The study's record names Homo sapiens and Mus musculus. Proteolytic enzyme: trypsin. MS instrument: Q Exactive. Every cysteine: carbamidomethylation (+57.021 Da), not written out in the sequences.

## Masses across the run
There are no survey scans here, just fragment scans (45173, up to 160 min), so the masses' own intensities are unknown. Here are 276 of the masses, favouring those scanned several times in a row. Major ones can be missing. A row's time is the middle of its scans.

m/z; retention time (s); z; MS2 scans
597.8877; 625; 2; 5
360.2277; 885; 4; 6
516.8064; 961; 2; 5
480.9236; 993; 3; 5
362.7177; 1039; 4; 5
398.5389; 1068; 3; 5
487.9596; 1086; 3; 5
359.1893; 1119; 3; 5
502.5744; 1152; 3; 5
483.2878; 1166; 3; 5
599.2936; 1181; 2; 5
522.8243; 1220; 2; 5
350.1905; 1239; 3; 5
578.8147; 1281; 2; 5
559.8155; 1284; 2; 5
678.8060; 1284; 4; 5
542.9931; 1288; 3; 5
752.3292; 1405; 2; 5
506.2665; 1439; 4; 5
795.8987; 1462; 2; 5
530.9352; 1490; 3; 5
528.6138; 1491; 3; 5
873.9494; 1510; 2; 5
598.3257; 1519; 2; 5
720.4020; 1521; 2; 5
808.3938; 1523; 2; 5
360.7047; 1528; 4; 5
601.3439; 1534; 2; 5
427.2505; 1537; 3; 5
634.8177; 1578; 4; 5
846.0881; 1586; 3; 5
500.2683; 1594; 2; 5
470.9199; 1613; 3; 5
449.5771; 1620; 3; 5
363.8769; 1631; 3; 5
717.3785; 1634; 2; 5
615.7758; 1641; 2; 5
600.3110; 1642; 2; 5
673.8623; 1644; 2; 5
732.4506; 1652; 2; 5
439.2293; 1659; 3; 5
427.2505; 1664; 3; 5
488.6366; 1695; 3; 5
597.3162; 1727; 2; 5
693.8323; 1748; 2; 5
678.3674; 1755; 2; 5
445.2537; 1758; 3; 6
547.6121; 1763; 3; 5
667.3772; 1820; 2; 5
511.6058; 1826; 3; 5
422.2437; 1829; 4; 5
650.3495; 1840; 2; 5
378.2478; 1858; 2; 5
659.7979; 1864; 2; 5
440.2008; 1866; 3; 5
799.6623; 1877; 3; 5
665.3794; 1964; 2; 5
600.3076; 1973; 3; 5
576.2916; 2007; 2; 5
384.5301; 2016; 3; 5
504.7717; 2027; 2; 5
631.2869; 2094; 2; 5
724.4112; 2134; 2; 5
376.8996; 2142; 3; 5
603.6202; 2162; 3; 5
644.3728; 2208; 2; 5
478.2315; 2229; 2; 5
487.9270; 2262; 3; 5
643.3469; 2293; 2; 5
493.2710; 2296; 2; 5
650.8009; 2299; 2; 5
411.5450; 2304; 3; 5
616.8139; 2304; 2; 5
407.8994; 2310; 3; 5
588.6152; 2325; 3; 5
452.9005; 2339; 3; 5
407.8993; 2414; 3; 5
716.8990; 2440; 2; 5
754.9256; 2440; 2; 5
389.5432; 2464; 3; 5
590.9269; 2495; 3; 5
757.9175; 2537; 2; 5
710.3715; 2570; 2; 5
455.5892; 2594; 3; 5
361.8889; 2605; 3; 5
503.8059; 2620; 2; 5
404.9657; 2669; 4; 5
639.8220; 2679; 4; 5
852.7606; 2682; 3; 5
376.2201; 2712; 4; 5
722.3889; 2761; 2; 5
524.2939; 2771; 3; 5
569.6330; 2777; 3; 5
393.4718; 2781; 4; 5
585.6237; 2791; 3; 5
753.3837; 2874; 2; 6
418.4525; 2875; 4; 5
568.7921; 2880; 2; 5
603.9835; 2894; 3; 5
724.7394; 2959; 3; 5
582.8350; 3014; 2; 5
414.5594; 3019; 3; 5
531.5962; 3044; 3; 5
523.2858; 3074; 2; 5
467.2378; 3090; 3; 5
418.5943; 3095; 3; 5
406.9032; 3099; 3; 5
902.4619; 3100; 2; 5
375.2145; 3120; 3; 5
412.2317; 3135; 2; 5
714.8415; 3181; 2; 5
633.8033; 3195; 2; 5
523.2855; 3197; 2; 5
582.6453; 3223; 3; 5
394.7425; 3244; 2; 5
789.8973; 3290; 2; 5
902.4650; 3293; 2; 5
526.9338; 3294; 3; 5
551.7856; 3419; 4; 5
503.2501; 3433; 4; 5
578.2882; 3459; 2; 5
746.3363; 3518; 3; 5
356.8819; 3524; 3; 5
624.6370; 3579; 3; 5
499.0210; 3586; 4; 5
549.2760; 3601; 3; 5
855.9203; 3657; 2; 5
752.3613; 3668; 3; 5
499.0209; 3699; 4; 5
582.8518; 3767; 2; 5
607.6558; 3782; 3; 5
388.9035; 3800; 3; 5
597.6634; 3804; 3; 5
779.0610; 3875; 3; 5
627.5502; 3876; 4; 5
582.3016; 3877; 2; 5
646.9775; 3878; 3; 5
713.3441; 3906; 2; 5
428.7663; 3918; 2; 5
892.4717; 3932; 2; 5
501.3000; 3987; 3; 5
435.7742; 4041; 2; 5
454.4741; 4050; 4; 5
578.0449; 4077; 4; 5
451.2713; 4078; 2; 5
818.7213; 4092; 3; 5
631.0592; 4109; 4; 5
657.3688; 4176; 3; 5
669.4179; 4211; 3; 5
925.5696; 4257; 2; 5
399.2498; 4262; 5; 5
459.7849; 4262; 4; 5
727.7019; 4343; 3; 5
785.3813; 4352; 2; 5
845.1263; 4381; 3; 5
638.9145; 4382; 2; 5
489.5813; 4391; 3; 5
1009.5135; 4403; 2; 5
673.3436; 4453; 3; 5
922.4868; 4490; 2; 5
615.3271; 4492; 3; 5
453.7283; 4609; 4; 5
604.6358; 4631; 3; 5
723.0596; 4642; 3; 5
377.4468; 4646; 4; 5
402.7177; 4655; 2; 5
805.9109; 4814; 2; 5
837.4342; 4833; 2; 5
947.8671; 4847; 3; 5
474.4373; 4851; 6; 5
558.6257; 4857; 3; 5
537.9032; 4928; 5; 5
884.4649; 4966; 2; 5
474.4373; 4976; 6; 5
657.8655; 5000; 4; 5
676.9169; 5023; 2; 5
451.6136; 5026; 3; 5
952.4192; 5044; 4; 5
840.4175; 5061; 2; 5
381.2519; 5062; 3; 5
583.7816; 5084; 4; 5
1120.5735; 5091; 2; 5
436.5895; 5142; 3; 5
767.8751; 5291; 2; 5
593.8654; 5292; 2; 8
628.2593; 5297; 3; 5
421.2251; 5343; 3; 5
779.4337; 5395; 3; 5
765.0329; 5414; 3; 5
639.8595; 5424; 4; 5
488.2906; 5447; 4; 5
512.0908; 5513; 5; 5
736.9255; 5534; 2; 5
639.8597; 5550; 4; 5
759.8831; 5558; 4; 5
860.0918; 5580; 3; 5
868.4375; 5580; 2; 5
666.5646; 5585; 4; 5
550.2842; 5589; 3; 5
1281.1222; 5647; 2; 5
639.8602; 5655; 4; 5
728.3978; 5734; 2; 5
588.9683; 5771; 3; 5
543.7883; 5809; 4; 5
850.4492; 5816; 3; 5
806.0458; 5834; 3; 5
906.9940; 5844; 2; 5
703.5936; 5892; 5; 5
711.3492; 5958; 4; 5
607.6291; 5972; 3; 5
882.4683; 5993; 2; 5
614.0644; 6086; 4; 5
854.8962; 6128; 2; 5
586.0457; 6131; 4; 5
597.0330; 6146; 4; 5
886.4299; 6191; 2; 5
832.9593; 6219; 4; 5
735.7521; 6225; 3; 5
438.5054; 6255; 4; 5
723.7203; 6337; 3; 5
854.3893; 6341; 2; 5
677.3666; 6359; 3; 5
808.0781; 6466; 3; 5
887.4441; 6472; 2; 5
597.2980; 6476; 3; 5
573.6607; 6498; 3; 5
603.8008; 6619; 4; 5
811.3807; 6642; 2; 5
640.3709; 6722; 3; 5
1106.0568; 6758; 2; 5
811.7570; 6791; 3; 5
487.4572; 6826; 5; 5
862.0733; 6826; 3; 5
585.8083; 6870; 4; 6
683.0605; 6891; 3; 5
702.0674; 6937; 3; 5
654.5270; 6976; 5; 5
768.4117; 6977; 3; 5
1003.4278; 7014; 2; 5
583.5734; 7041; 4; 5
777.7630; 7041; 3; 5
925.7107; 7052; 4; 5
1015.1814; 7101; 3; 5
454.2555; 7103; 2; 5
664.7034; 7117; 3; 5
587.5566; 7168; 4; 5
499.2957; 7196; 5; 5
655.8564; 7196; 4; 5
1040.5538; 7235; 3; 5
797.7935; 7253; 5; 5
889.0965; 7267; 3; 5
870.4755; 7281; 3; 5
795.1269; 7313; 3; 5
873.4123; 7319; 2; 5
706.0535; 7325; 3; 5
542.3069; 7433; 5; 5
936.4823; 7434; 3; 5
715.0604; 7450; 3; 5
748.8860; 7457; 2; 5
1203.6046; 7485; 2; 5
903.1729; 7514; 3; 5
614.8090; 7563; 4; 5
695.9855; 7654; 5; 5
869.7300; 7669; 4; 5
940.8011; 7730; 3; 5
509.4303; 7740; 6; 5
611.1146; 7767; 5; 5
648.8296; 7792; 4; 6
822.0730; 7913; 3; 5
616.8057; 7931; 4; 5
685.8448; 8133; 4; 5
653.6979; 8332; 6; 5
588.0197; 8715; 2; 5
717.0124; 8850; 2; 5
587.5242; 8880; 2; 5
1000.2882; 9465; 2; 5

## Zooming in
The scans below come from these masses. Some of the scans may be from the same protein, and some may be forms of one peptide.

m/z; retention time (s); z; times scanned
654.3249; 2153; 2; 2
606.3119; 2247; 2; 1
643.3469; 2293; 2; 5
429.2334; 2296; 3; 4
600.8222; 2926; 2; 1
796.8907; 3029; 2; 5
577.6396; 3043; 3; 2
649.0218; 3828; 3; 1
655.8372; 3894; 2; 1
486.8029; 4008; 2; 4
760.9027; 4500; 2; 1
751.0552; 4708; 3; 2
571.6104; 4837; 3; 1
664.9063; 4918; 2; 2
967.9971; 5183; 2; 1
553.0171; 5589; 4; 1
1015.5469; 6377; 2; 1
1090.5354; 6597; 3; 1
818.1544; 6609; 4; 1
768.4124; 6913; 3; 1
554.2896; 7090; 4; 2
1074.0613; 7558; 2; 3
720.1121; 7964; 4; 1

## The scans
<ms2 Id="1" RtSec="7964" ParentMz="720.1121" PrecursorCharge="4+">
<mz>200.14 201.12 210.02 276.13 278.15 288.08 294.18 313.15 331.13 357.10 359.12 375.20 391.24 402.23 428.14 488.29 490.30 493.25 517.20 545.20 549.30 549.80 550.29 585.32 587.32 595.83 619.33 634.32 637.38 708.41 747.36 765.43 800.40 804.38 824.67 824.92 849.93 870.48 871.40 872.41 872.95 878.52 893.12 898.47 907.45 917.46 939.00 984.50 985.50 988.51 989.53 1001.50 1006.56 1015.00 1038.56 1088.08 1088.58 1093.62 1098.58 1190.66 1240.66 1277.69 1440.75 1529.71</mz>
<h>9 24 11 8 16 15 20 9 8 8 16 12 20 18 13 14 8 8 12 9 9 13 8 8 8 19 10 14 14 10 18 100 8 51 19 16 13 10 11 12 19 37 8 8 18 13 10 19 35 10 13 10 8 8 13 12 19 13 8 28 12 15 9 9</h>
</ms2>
Ions assigned: [(278.15, "y2"), (391.24, "y3"), (490.30, "y4"), (637.38, "y5"), (708.41, "y6"), (765.43, "y7"), (878.52, "y8"), (1006.56, "y9"), (1093.62, "y10"), (1190.66, "y11"), (595.83, "y11^2+"), (1277.69, "y12"), (1440.75, "y13"), (1038.56, "y19^2+"), (1088.08, "y20^2+"), (331.13, "b4"), (989.53, "y9-NH3"), (587.32, "y11-NH3^2+"), (428.14, "b5-H2O"), (276.13, "internal GAF"), (288.08, "internal N(deam)GD"), (313.15, "internal PSQ"), (359.12, "internal N(deam)GDA"), (375.20, "internal GAFV"), (1088.58, "y20^2+ iso1")]
Rank 1: ASN(deam)GDAWVEAHGKLYSPSQIGAFVLMK, 80%; something else, 20%

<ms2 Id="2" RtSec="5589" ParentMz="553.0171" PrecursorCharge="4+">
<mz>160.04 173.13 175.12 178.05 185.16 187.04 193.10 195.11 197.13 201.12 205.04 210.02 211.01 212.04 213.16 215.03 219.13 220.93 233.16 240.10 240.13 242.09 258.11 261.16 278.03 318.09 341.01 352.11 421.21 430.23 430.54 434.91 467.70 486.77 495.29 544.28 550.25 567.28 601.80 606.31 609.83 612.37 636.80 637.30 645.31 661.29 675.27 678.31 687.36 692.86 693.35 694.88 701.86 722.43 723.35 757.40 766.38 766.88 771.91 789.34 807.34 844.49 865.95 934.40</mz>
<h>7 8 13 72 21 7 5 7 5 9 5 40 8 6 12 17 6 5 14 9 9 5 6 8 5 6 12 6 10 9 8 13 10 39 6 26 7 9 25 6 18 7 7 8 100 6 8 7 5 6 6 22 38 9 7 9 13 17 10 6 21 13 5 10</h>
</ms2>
Ions assigned: [(175.12, "y1"), (430.23, "y6^2+"), (486.77, "y7^2+"), (544.28, "y8^2+"), (601.80, "y9^2+"), (645.31, "y10^2+"), (430.54, "y10^3+"), (701.86, "y11^2+"), (766.38, "y12^2+"), (421.21, "b3"), (550.25, "b4"), (678.31, "b5"), (807.34, "b6"), (606.31, "y4-NH3"), (636.80, "y10-NH3^2+"), (692.86, "y11-H2O^2+"), (693.35, "y11-NH3^2+"), (240.13, "b2-H2O"), (661.29, "b5-NH3"), (789.34, "b6-H2O"), (173.13, "internal LS-CO"), (201.12, "internal LS"), (240.10, "internal EQ-H2O"), (258.11, "internal EQ"), (318.09, "internal SDD"), (637.30, "y10-NH3^2+ iso1"), (766.88, "y12^2+ iso1")]
Rank 1: KEYEQELSDDLHVERYR, 99%

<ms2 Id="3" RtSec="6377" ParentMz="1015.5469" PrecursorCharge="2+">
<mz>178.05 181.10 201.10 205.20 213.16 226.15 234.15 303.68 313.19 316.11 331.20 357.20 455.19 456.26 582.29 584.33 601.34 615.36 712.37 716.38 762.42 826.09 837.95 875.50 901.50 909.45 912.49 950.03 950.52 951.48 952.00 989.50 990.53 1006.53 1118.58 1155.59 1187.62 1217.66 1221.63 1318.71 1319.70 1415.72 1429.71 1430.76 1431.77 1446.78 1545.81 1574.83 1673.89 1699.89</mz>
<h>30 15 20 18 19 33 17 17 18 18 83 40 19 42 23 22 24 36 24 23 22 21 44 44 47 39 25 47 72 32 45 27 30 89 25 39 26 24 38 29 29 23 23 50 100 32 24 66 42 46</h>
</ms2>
Ions assigned: [(234.15, "y2"), (331.20, "y3"), (615.36, "y6"), (762.42, "y7"), (875.50, "y8"), (990.53, "y9"), (1118.58, "y10"), (1217.66, "y11"), (1318.71, "y12"), (1446.78, "y13"), (1574.83, "y14"), (1673.89, "y15"), (901.50, "y16^2+"), (950.03, "y17^2+"), (357.20, "b3"), (456.26, "b4"), (584.33, "b5"), (712.37, "b6"), (912.49, "b8"), (1155.59, "b10"), (1415.72, "b12"), (1699.89, "b15"), (313.19, "y3-H2O"), (201.10, "a2"), (1006.53, "prec-H2O^2+"), (226.15, "internal PK"), (950.52, "y17^2+ iso1")]
Rank 1: MPKVQQTVQDLFGRAPSK, 99%

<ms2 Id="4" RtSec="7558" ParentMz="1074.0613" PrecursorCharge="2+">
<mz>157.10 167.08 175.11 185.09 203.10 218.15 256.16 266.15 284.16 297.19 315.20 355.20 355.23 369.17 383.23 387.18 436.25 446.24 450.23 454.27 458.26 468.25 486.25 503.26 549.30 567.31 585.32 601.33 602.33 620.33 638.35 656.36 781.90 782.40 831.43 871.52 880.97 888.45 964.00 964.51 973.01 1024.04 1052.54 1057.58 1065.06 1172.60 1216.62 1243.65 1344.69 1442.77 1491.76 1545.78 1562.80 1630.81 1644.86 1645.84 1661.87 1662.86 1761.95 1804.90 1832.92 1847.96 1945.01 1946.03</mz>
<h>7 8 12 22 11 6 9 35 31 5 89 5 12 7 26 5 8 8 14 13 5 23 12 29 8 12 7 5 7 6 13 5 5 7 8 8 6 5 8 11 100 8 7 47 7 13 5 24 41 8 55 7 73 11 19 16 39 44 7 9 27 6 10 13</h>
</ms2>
Ions assigned: [(218.15, "y2"), (315.20, "y3"), (446.24, "y4"), (503.26, "y5"), (602.33, "y6"), (871.52, "y8"), (1057.58, "y10"), (1172.60, "y11"), (1243.65, "y12"), (1344.69, "y13"), (1491.76, "y14"), (1562.80, "y15"), (781.90, "y15^2+"), (1661.87, "y16"), (831.43, "y16^2+"), (880.97, "y17^2+"), (1847.96, "y18"), (1945.01, "y19"), (973.01, "y19^2+"), (203.10, "b2"), (387.18, "b4"), (486.25, "b5"), (585.32, "b6"), (656.36, "b7"), (1545.78, "b15"), (1644.86, "b16"), (1832.92, "b18"), (297.19, "y3-H2O"), (964.00, "y19-H2O^2+"), (964.51, "y19-NH3^2+"), (185.09, "b2-H2O"), (369.17, "b4-H2O"), (468.25, "b5-H2O"), (567.31, "b6-H2O"), (638.35, "b7-H2O"), (175.11, "a2"), (458.26, "a5"), (1065.06, "prec-H2O^2+"), (157.10, "internal VG"), (266.15, "internal PSV-H2O"), (284.16, "internal PSV"), (383.23, "internal PSVV"), (454.27, "internal PSVVA"), (601.33, "internal PSVVAF"), (782.40, "y15^2+ iso1"), (1662.86, "y16 iso1")]
Rank 1: TTPSVVAFTADGERLVGMPAK, 99%

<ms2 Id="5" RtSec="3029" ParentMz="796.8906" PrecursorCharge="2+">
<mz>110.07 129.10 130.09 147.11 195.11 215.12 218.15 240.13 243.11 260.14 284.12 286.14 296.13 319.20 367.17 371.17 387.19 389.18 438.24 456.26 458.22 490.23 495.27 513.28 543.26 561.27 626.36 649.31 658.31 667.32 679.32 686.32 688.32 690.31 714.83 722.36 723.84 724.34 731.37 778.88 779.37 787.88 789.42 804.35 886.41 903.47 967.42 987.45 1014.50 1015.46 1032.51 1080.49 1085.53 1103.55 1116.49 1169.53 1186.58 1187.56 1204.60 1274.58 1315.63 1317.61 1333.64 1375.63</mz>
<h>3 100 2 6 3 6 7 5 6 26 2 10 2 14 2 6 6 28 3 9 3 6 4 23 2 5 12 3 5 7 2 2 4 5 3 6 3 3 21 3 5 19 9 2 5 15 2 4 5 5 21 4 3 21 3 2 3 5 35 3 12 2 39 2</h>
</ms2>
Ions assigned: [(147.11, "y1"), (218.15, "y2"), (319.20, "y3"), (456.26, "y4"), (513.28, "y5"), (626.36, "y6"), (789.42, "y7"), (903.47, "y8"), (1032.51, "y9"), (1103.55, "y10"), (1204.60, "y11"), (1333.64, "y12"), (667.32, "y12^2+"), (731.37, "y13^2+"), (260.14, "b2"), (389.18, "b3"), (490.23, "b4"), (561.27, "b5"), (690.31, "b6"), (804.35, "b7"), (967.42, "b8"), (1080.49, "b9"), (1274.58, "b11"), (1375.63, "b12"), (688.32, "b12^2+"), (723.84, "b13^2+"), (129.10, "y1-H2O"), (130.09, "y1-NH3"), (438.24, "y4-H2O"), (495.27, "y5-H2O"), (1014.50, "y9-H2O"), (1085.53, "y10-H2O"), (1186.58, "y11-H2O"), (1187.56, "y11-NH3"), (1315.63, "y12-H2O"), (658.31, "y12-H2O^2+"), (722.36, "y13-H2O^2+"), (243.11, "b2-NH3"), (371.17, "b3-H2O"), (543.26, "b5-H2O"), (679.32, "b12-H2O^2+"), (714.83, "b13-H2O^2+"), (787.88, "prec-H2O^2+"), (296.13, "internal GHT"), (367.17, "internal GHTA"), (110.07, "immonium H"), (724.34, "b13^2+ iso1")]
Rank 1: MKETAENYLGHTAK, 99%

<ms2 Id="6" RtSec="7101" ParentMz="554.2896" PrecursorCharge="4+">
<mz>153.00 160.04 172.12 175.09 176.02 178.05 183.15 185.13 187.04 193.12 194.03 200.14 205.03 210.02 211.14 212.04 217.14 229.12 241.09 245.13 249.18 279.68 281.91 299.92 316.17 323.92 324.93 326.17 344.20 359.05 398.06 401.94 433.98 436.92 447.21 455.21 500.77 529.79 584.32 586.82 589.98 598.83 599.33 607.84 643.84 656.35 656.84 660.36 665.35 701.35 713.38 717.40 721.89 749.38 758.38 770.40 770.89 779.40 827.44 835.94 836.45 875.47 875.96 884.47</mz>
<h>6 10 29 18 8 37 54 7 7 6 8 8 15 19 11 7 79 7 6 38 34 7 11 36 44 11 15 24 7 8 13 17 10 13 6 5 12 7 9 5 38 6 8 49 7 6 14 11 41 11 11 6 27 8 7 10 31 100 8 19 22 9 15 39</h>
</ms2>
Ions assigned: [(279.68, "y4^2+"), (344.20, "y5^2+"), (500.77, "y8^2+"), (607.84, "y10^2+"), (665.35, "y11^2+"), (721.89, "y12^2+"), (779.40, "y13^2+"), (835.94, "y14^2+"), (884.47, "y15^2+"), (589.98, "y15^3+"), (245.13, "b2"), (316.17, "b3"), (447.21, "b4"), (598.83, "y10-H2O^2+"), (599.33, "y10-NH3^2+"), (656.35, "y11-H2O^2+"), (656.84, "y11-NH3^2+"), (770.40, "y13-H2O^2+"), (770.89, "y13-NH3^2+"), (827.44, "y14-NH3^2+"), (875.47, "y15-H2O^2+"), (875.96, "y15-NH3^2+"), (217.14, "a2"), (183.15, "internal PI-CO"), (185.13, "internal LA"), (211.14, "internal PI"), (229.12, "internal ID"), (326.17, "internal PID"), (836.45, "y14^2+ iso1")]
Rank 1: MLAMPIDLDTLSPEERRAR, 99%

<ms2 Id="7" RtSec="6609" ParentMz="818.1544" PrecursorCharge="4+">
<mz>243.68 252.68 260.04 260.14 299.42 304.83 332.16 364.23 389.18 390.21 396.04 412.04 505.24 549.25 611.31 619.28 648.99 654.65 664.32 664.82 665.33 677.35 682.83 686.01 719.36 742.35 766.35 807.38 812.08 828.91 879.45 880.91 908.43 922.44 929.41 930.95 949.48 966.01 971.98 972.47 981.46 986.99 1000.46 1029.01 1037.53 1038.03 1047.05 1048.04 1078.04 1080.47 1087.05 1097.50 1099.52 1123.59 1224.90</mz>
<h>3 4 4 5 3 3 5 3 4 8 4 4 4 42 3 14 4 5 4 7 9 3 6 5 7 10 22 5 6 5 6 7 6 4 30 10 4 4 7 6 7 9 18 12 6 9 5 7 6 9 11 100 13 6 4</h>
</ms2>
Ions assigned: [(390.21, "y3"), (505.24, "y4"), (619.28, "y5"), (766.35, "y6"), (929.41, "y7"), (1000.46, "y8"), (1097.50, "y9"), (549.25, "y9^2+"), (260.14, "b2"), (389.18, "b3"), (880.91, "b16^2+"), (986.99, "b18^2+"), (1087.05, "b20^2+"), (1080.47, "y9-NH3"), (1029.01, "b19-NH3^2+"), (1078.04, "b20-H2O^2+"), (332.16, "internal PAY")]
Rank 1: MKETAEN(deam)YLGHTAKNAVITVPAYFNDSQR, 40%; MKETAENYLGHTAKN(deam)AVITVPAYFNDSQR, 40%; something else, 20%

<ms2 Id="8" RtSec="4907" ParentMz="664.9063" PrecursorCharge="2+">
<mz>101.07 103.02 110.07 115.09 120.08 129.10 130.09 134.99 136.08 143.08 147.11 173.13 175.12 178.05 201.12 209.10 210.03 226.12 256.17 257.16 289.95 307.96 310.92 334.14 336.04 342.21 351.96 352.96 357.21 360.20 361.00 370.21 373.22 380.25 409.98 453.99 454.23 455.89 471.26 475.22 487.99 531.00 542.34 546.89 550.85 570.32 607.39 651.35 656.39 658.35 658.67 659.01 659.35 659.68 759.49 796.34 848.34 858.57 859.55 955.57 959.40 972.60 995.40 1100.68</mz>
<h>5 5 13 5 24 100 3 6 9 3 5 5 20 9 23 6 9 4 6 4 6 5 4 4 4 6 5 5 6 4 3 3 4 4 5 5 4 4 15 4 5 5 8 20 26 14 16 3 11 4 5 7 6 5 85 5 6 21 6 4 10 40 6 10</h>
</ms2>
Ions assigned: [(175.12, "y1"), (759.49, "y6"), (972.60, "y8"), (550.85, "y9^2+"), (607.39, "y10^2+"), (357.21, "b3"), (471.26, "b4"), (570.32, "b5"), (257.16, "y2-NH3"), (955.57, "y8-NH3"), (542.34, "y9-NH3^2+"), (454.23, "b4-NH3"), (201.12, "a2"), (656.39, "prec-NH3^2+"), (342.21, "internal KNV"), (373.22, "internal PFK"), (120.08, "immonium F")]
Rank 1: DIKNVPFKIVR, 99%

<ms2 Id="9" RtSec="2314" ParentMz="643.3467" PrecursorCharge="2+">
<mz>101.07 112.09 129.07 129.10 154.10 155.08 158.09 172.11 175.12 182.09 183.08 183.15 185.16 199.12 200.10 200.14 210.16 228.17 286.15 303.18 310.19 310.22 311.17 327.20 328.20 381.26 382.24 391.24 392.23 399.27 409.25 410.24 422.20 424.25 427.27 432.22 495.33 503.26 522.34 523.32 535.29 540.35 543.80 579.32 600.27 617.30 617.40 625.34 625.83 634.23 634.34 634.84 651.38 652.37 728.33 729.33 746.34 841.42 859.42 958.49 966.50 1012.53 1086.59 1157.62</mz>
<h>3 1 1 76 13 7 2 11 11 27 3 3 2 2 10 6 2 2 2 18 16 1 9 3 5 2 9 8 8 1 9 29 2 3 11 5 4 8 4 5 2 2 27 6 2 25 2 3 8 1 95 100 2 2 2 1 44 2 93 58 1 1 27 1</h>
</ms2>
Ions assigned: [(175.12, "y1"), (303.18, "y3"), (432.22, "y4"), (503.26, "y5"), (617.30, "y6"), (746.34, "y7"), (859.42, "y8"), (958.49, "y9"), (1086.59, "y10"), (543.80, "y10^2+"), (1157.62, "y11"), (579.32, "y11^2+"), (200.10, "b2"), (328.20, "b3"), (427.27, "b4"), (540.35, "b5"), (158.09, "y1-NH3"), (286.15, "y3-NH3"), (600.27, "y6-NH3"), (728.33, "y7-H2O"), (841.42, "y8-H2O"), (535.29, "y10-NH3^2+"), (182.09, "b2-H2O"), (183.08, "b2-NH3"), (310.19, "b3-H2O"), (311.17, "b3-NH3"), (409.25, "b4-H2O"), (410.24, "b4-NH3"), (522.34, "b5-H2O"), (523.32, "b5-NH3"), (651.38, "b6-H2O"), (652.37, "b6-NH3"), (101.07, "a1"), (172.11, "a2"), (399.27, "a4"), (634.34, "prec-H2O^2+"), (634.84, "prec-NH3^2+"), (129.07, "internal GA"), (200.14, "internal AK"), (228.17, "internal KV"), (112.09, "immonium R-NH3")]
Rank 1: QAKVLENAEGAR, 99%

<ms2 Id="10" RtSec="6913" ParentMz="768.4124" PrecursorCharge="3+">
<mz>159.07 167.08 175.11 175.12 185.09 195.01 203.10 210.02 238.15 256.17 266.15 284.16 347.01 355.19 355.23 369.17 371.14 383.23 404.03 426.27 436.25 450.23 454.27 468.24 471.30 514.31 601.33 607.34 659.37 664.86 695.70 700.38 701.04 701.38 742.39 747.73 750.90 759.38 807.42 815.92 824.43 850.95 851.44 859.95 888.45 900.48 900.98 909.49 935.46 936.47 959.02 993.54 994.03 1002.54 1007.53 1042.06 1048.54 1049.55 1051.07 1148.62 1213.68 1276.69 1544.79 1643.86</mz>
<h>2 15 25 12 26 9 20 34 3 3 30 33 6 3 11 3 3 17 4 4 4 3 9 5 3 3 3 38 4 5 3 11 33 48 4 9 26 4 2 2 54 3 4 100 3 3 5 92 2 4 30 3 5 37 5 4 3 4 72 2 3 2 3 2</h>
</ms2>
Relative to scan 4, the neutral mass is about 156.11 Da heavier. Recurring here: scan 4's b2. Shifted by that mass, divided by the ion's charge: scan 4's y3 to 471.30 (y4 here), y5 to 659.37 (y6 here), y10 to 1213.68 (y11 here), y15^2+ to 859.95 (y16^2+ here), y16^2+ to 909.49 (y17^2+ here).
Ions assigned: [(175.12, "y1"), (471.30, "y4"), (659.37, "y6"), (514.31, "y9^2+"), (1213.68, "y11"), (607.34, "y11^2+"), (664.86, "y12^2+"), (700.38, "y13^2+"), (750.90, "y14^2+"), (824.43, "y15^2+"), (859.95, "y16^2+"), (909.49, "y17^2+"), (959.02, "y18^2+"), (1002.54, "y19^2+"), (1051.07, "y20^2+"), (701.04, "y20^3+"), (203.10, "b2"), (851.44, "b17^2+"), (815.92, "y15-NH3^2+"), (850.95, "y16-H2O^2+"), (900.48, "y17-H2O^2+"), (900.98, "y17-NH3^2+"), (993.54, "y19-H2O^2+"), (994.03, "y19-NH3^2+"), (1042.06, "y20-H2O^2+"), (185.09, "b2-H2O"), (369.17, "b4-H2O"), (468.24, "b5-H2O"), (175.11, "a2"), (266.15, "internal PSV-H2O"), (284.16, "internal PSV"), (383.23, "internal PSVV"), (454.27, "internal PSVVA"), (601.33, "internal PSVVAF"), (701.38, "y20^3+ iso1")]
Rank 1: TTPSVVAFTADGERLVGMPAKR, 99%

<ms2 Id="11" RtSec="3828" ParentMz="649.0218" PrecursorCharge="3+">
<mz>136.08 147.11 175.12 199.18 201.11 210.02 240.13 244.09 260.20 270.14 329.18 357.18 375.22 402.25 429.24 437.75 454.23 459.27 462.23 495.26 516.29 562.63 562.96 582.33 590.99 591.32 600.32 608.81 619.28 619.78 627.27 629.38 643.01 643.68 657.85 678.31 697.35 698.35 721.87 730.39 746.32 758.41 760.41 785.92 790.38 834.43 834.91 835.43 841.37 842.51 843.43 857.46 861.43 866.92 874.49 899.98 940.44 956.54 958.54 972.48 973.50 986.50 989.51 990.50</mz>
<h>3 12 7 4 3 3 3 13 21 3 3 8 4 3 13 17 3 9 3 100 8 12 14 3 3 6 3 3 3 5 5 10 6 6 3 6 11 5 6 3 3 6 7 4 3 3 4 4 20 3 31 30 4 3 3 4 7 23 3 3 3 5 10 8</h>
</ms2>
Ions assigned: [(147.11, "y1"), (260.20, "y2"), (375.22, "y3"), (956.54, "y8"), (874.49, "b7"), (437.75, "b7^2+"), (989.51, "b8"), (495.26, "b8^2+"), (657.85, "b11^2+"), (721.87, "b12^2+"), (785.92, "b13^2+"), (843.43, "b14^2+"), (899.98, "b15^2+"), (857.46, "b7-NH3"), (429.24, "b7-NH3^2+"), (972.48, "b8-NH3"), (834.43, "b14-H2O^2+"), (834.91, "b14-NH3^2+"), (199.18, "a2"), (643.01, "prec-H2O^3+"), (357.18, "internal EVQ"), (454.23, "internal PEVQ"), (582.33, "internal PEVQK"), (697.35, "internal PEVQKD"), (136.08, "immonium Y")]
Rank 1: LIGRRYDDPEVQKDIK, 90%

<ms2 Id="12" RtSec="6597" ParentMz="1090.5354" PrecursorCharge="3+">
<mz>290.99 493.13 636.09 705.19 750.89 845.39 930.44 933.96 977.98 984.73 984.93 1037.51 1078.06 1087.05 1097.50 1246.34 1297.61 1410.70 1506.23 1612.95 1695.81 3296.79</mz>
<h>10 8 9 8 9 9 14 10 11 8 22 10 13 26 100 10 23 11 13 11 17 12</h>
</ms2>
Ions assigned: [(1097.50, "y9"), (1297.61, "y11"), (1410.70, "y12"), (1695.81, "y15"), (845.39, "b15^2+"), (930.44, "b17^2+"), (1037.51, "b19^2+"), (1087.05, "b20^2+"), (977.98, "b18-H2O^2+"), (1078.06, "b20-H2O^2+")]
Rank 1: MKETAENYLGHTAKN(deam)AVITVPAYFNDSQR, 50%; MKETAEN(deam)YLGHTAKNAVITVPAYFNDSQR, 5%; something else, 45%

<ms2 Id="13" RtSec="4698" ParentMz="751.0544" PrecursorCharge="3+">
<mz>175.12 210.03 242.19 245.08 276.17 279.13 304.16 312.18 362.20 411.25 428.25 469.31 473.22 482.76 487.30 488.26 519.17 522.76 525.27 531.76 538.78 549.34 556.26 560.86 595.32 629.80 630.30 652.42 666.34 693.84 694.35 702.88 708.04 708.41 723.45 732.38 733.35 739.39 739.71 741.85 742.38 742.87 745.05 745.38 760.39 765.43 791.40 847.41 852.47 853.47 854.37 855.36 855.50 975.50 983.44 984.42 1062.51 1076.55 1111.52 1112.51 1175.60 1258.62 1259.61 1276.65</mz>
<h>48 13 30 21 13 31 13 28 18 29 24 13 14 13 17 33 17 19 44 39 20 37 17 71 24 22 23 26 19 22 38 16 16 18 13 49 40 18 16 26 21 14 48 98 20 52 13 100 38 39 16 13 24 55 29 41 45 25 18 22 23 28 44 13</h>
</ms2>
Ions assigned: [(175.12, "y1"), (487.30, "y4"), (732.38, "y6"), (847.41, "y7"), (975.50, "y8"), (488.26, "y8^2+"), (1076.55, "y9"), (538.78, "y9^2+"), (595.32, "y10^2+"), (708.04, "y18^3+"), (791.40, "b6"), (1062.51, "b9"), (531.76, "b9^2+"), (1175.60, "b10"), (1276.65, "b11"), (702.88, "b12^2+"), (760.39, "b13^2+"), (693.84, "y12-NH3^2+"), (522.76, "b9-H2O^2+"), (1258.62, "b11-H2O"), (1259.61, "b11-NH3"), (745.05, "prec-H2O^3+"), (745.38, "prec-NH3^3+"), (276.17, "internal FK"), (694.35, "y12-NH3^2+ iso1")]
Rank 1: EFKRETGVDLTKDNMALQR, 90%

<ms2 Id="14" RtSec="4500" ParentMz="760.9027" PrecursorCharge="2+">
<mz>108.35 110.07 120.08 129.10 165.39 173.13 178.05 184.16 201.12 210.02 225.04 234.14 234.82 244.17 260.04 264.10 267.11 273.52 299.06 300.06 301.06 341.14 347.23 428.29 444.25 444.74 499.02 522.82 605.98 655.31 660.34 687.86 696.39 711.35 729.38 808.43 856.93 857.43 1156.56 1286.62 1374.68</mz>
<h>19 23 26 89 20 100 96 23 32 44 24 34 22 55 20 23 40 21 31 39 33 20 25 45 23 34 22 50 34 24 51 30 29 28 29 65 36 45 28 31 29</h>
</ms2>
Ions assigned: -
Rank 1: unknown

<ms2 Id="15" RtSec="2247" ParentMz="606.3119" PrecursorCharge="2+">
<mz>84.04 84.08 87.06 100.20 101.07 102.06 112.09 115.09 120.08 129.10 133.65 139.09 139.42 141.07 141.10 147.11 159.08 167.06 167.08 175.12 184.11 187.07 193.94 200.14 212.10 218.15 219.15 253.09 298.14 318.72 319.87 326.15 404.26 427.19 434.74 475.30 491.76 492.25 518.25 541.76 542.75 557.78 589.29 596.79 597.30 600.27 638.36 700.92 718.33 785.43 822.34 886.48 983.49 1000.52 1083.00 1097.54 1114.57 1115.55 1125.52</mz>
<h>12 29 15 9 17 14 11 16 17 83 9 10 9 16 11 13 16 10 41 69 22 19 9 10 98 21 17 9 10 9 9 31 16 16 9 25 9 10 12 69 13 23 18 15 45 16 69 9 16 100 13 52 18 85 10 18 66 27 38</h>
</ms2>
Ions assigned: [(175.12, "y1"), (404.26, "y3"), (475.30, "y4"), (638.36, "y5"), (785.43, "y6"), (886.48, "y7"), (1000.52, "y8"), (1114.57, "y9"), (557.78, "y9^2+"), (212.10, "b2"), (326.15, "b3"), (427.19, "b4"), (434.74, "y7-H2O^2+"), (983.49, "y8-NH3"), (491.76, "y8-H2O^2+"), (492.25, "y8-NH3^2+"), (1097.54, "y9-NH3"), (184.11, "a2"), (597.30, "prec-H2O^2+"), (84.08, "immonium K-NH3"), (87.06, "immonium N"), (112.09, "immonium R-NH3"), (120.08, "immonium F")]
Rank 1: PNNTFYATKR, 99%

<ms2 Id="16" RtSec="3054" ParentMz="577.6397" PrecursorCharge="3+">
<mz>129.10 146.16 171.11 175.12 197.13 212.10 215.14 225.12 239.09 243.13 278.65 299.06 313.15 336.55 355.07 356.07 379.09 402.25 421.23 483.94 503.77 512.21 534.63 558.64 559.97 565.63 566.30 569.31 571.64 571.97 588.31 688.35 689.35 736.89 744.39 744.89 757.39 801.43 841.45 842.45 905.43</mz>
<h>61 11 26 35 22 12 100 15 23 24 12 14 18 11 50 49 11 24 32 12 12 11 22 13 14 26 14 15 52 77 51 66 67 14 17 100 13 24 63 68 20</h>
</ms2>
Ions assigned: [(175.12, "y1"), (402.25, "y3"), (588.31, "y5"), (689.35, "y6"), (905.43, "y8"), (688.35, "y12^2+"), (744.89, "y13^2+"), (801.43, "y14^2+"), (534.63, "y14^3+"), (243.13, "b2"), (225.12, "b2-H2O"), (215.14, "a2"), (571.64, "prec-H2O^3+"), (571.97, "prec-H2O^3+ iso1")]
Rank 1: ELLARKDSETGENIR, 99%

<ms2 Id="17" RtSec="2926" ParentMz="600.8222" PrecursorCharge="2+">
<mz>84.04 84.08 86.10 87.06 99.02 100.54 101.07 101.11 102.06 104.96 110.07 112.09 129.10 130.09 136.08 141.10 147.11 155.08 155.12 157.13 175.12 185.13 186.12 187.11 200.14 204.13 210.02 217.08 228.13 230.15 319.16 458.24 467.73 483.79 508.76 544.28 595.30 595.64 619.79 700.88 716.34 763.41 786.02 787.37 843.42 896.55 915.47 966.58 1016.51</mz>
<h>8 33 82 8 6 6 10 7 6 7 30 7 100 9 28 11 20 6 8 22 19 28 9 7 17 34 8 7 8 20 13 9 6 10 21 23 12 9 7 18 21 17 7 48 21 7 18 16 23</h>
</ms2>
Ions assigned: [(147.11, "y1"), (204.13, "y2"), (319.16, "y3"), (716.34, "y6"), (787.37, "y7"), (915.47, "y8"), (458.24, "y8^2+"), (1016.51, "y9"), (508.76, "y9^2+"), (544.28, "y10^2+"), (185.13, "b2"), (129.10, "y1-H2O"), (130.09, "y1-NH3"), (186.12, "y2-H2O"), (187.11, "y2-NH3"), (157.13, "a2"), (200.14, "internal KA"), (230.15, "internal TK"), (84.08, "immonium K-NH3"), (86.10, "immonium L/I"), (87.06, "immonium N"), (101.11, "immonium K")]
Rank 1: IATKANPWDGK, 99%

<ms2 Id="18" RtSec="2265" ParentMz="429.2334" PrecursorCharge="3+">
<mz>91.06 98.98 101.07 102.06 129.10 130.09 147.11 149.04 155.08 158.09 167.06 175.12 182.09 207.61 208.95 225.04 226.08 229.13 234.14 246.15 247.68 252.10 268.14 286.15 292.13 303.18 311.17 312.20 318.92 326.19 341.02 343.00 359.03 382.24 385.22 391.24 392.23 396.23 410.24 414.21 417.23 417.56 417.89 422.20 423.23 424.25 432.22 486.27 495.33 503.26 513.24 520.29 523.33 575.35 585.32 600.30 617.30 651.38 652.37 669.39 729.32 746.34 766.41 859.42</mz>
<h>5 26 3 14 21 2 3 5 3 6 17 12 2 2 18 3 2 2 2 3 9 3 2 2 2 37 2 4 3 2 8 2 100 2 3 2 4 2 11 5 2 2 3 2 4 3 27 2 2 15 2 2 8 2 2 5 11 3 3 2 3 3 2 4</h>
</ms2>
The same neutral mass as scan 9, in a different charge state. Recurring here: that scan's y1, y3, y4, y5, y6, y7 and y8.
Ions assigned: [(175.12, "y1"), (246.15, "y2"), (303.18, "y3"), (432.22, "y4"), (503.26, "y5"), (617.30, "y6"), (746.34, "y7"), (859.42, "y8"), (669.39, "b6"), (158.09, "y1-NH3"), (229.13, "y2-NH3"), (286.15, "y3-NH3"), (414.21, "y4-H2O"), (207.61, "y4-H2O^2+"), (729.32, "y7-NH3"), (182.09, "b2-H2O"), (311.17, "b3-NH3"), (410.24, "b4-NH3"), (523.33, "b5-NH3"), (651.38, "b6-H2O"), (652.37, "b6-NH3"), (326.19, "b6-H2O^2+"), (766.41, "b7-NH3"), (101.07, "a1"), (423.23, "prec-H2O^3+"), (102.06, "immonium E")]
Rank 1: QAKVLENAEGAR, 99%

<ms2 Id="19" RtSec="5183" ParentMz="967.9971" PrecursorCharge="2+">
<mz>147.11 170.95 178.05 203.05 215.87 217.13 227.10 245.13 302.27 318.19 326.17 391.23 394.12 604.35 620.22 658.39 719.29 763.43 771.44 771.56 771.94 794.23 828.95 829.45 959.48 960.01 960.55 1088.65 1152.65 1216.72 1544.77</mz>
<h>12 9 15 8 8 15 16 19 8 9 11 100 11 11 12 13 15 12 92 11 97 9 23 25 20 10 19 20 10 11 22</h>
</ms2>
Ions assigned: [(147.11, "y1"), (391.23, "y3"), (604.35, "y5"), (960.55, "y8"), (1088.65, "y9"), (1216.72, "y10"), (658.39, "y11^2+"), (771.44, "y13^2+"), (828.95, "y14^2+"), (394.12, "b3"), (620.22, "b5"), (719.29, "b6"), (1544.77, "b13"), (959.48, "prec-NH3^2+"), (217.13, "internal PF-CO"), (227.10, "internal PE"), (245.13, "internal PF"), (326.17, "internal PEV"), (771.94, "y13^2+ iso1"), (829.45, "y14^2+ iso1")]
Rank 1: YDDPEVQKDIKNVPFK, 99%

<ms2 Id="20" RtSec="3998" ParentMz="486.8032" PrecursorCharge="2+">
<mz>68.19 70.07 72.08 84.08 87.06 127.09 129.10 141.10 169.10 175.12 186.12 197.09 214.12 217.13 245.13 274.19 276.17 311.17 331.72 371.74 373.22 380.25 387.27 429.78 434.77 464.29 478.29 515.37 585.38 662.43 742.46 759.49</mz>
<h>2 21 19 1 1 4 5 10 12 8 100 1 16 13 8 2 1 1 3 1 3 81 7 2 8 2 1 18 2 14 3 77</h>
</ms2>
Relative to scan 8, the neutral mass is about 356.21 Da lighter. Shared peaks include that scan's y1 and y6. Moved by the same mass: scan 8's b5 to 214.12 (b2 here).
Ions assigned: [(175.12, "y1"), (274.19, "y2"), (387.27, "y3"), (515.37, "y4"), (662.43, "y5"), (331.72, "y5^2+"), (759.49, "y6"), (380.25, "y6^2+"), (429.78, "y7^2+"), (214.12, "b2"), (311.17, "b3"), (742.46, "y6-NH3"), (197.09, "b2-NH3"), (87.06, "a1"), (186.12, "a2"), (478.29, "prec-NH3^2+"), (217.13, "internal PF-CO"), (245.13, "internal PF"), (276.17, "internal FK"), (373.22, "internal PFK"), (70.07, "immonium P"), (72.08, "immonium V"), (84.08, "immonium K-NH3")]
Rank 1: NVPFKIVR, 99%

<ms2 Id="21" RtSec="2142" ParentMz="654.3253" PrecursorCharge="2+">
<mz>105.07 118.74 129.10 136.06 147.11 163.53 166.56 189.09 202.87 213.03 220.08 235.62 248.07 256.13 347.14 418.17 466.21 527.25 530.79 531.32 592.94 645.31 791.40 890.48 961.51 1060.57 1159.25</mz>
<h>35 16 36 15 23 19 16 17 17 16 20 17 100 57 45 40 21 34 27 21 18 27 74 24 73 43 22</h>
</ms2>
Ions assigned: [(147.11, "y1"), (531.32, "y5"), (791.40, "y7"), (890.48, "y8"), (961.51, "y9"), (1060.57, "y10"), (530.79, "y10^2+"), (248.07, "b2"), (347.14, "b3"), (418.17, "b4"), (129.10, "y1-H2O"), (220.08, "a2"), (645.31, "prec-H2O^2+")]
Rank 1: SCVAVMEGKQAK, 99%

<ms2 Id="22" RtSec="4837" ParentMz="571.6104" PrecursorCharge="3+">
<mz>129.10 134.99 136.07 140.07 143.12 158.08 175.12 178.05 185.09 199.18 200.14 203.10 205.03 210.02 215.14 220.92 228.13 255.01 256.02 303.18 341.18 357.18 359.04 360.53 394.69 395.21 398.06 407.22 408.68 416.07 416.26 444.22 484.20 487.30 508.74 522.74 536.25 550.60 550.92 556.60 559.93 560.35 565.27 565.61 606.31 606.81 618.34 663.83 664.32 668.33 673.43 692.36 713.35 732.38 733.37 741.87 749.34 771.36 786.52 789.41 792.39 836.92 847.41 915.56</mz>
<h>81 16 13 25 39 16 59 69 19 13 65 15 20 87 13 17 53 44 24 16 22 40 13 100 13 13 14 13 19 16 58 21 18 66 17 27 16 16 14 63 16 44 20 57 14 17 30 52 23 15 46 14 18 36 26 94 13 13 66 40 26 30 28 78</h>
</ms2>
Relative to scan 13, this peptide measures about 538.33 Da lighter. The peaks in common include scan 13's y1, y4 and y6.
Ions assigned: [(175.12, "y1"), (303.18, "y2"), (416.26, "y3"), (487.30, "y4"), (618.34, "y5"), (732.38, "y6"), (606.31, "y10^2+"), (663.83, "y11^2+"), (713.35, "y12^2+"), (741.87, "y13^2+"), (792.39, "y14^2+"), (484.20, "b5-H2O"), (203.10, "a2"), (565.61, "prec-H2O^3+"), (444.22, "internal MALQ"), (606.81, "y10^2+ iso1")]
Rank 1: ETGVDLTKDNMALQR with a sodium ion in place of a proton (+21.982 Da) (unlocalised), 90%

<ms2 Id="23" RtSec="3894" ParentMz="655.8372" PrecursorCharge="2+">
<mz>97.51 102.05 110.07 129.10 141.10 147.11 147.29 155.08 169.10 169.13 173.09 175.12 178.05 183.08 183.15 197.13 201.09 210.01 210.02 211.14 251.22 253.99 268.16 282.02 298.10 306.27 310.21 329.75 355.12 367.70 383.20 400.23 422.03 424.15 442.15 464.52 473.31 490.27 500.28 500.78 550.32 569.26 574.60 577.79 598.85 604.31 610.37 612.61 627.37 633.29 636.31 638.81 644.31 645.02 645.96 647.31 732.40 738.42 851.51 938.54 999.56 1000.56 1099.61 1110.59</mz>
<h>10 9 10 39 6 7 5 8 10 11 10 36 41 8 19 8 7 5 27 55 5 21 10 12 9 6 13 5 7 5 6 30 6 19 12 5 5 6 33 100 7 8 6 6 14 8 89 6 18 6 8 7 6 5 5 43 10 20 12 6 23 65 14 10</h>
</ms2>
Ions assigned: [(175.12, "y1"), (400.23, "y3"), (610.37, "y5"), (738.42, "y6"), (851.51, "y7"), (938.54, "y8"), (1110.59, "y10"), (201.09, "b2"), (383.20, "y3-NH3"), (183.08, "b2-H2O"), (298.10, "b3-H2O"), (355.12, "b4-H2O"), (442.15, "b5-H2O"), (102.05, "a1"), (173.09, "a2"), (647.31, "prec-NH3^2+")]
Rank 1: EADGSLQPLPQR, 99%

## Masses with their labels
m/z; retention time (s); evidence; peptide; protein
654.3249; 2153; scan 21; SCVAVMEGKQAK; HSPA9
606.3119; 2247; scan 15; PNNTFYATKR; HSPA9
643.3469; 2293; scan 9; QAKVLENAEGAR; HSPA9
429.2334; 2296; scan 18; QAKVLENAEGAR; HSPA9
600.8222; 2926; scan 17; IATKANPWDGK; AKR7A2
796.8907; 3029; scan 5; MKETAENYLGHTAK; HSPA9
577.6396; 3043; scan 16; ELLARKDSETGENIR; HSPA9
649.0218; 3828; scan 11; LIGRRYDDPEVQKDIK; HSPA9
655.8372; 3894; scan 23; EADGSLQPLPQR; AARS2
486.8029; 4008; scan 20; NVPFKIVR; HSPA9
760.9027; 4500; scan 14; unknown; -
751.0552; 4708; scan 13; EFKRETGVDLTKDNMALQR; HSPA9
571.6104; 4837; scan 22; ETGVDLTKDNMALQR with a sodium ion in place of a proton (+21.982 Da); the site is not settled; HSPA9
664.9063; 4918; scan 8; DIKNVPFKIVR; HSPA9
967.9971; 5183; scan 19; YDDPEVQKDIKNVPFK; HSPA9
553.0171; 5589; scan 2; KEYEQELSDDLHVERYR; MRPL55
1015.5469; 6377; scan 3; MPKVQQTVQDLFGRAPSK; HSPA9
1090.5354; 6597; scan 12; MKETAENYLGHTAKN(deam)AVITVPAYFNDSQR (only a guess); HSPA9, if the peptide is right
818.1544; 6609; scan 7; MKETAEN(deam)YLGHTAKNAVITVPAYFNDSQR (only a guess); HSPA9, if the peptide is right
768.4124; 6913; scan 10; TTPSVVAFTADGERLVGMPAKR; HSPA9
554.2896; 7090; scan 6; MLAMPIDLDTLSPEERRAR; MRPL55
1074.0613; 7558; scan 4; TTPSVVAFTADGERLVGMPAK; HSPA9
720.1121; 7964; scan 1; ASN(deam)GDAWVEAHGKLYSPSQIGAFVLMK (uncertain); HSPA9, if the peptide is right

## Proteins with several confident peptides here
- Scans 2 and 6: 2 peptides of Large ribosomal subunit protein mL55 (MRPL55, Q7Z7F7). These scans cover residues 74-92 and 104-120 of its 128 residues.
- Scans 3, 4, 5, 8, 9, 10, 11, 13, 15, 16, 18, 19, 20, 21 and 22: 14 peptides of Stress-70 protein, mitochondrial (HSPA9, P38646). These scans cover residues 65-107, 113-146, 174-187, 289-307, 392-409 and 620-634 of its 679 residues. Scans 1, 7 and 12 may belong here too.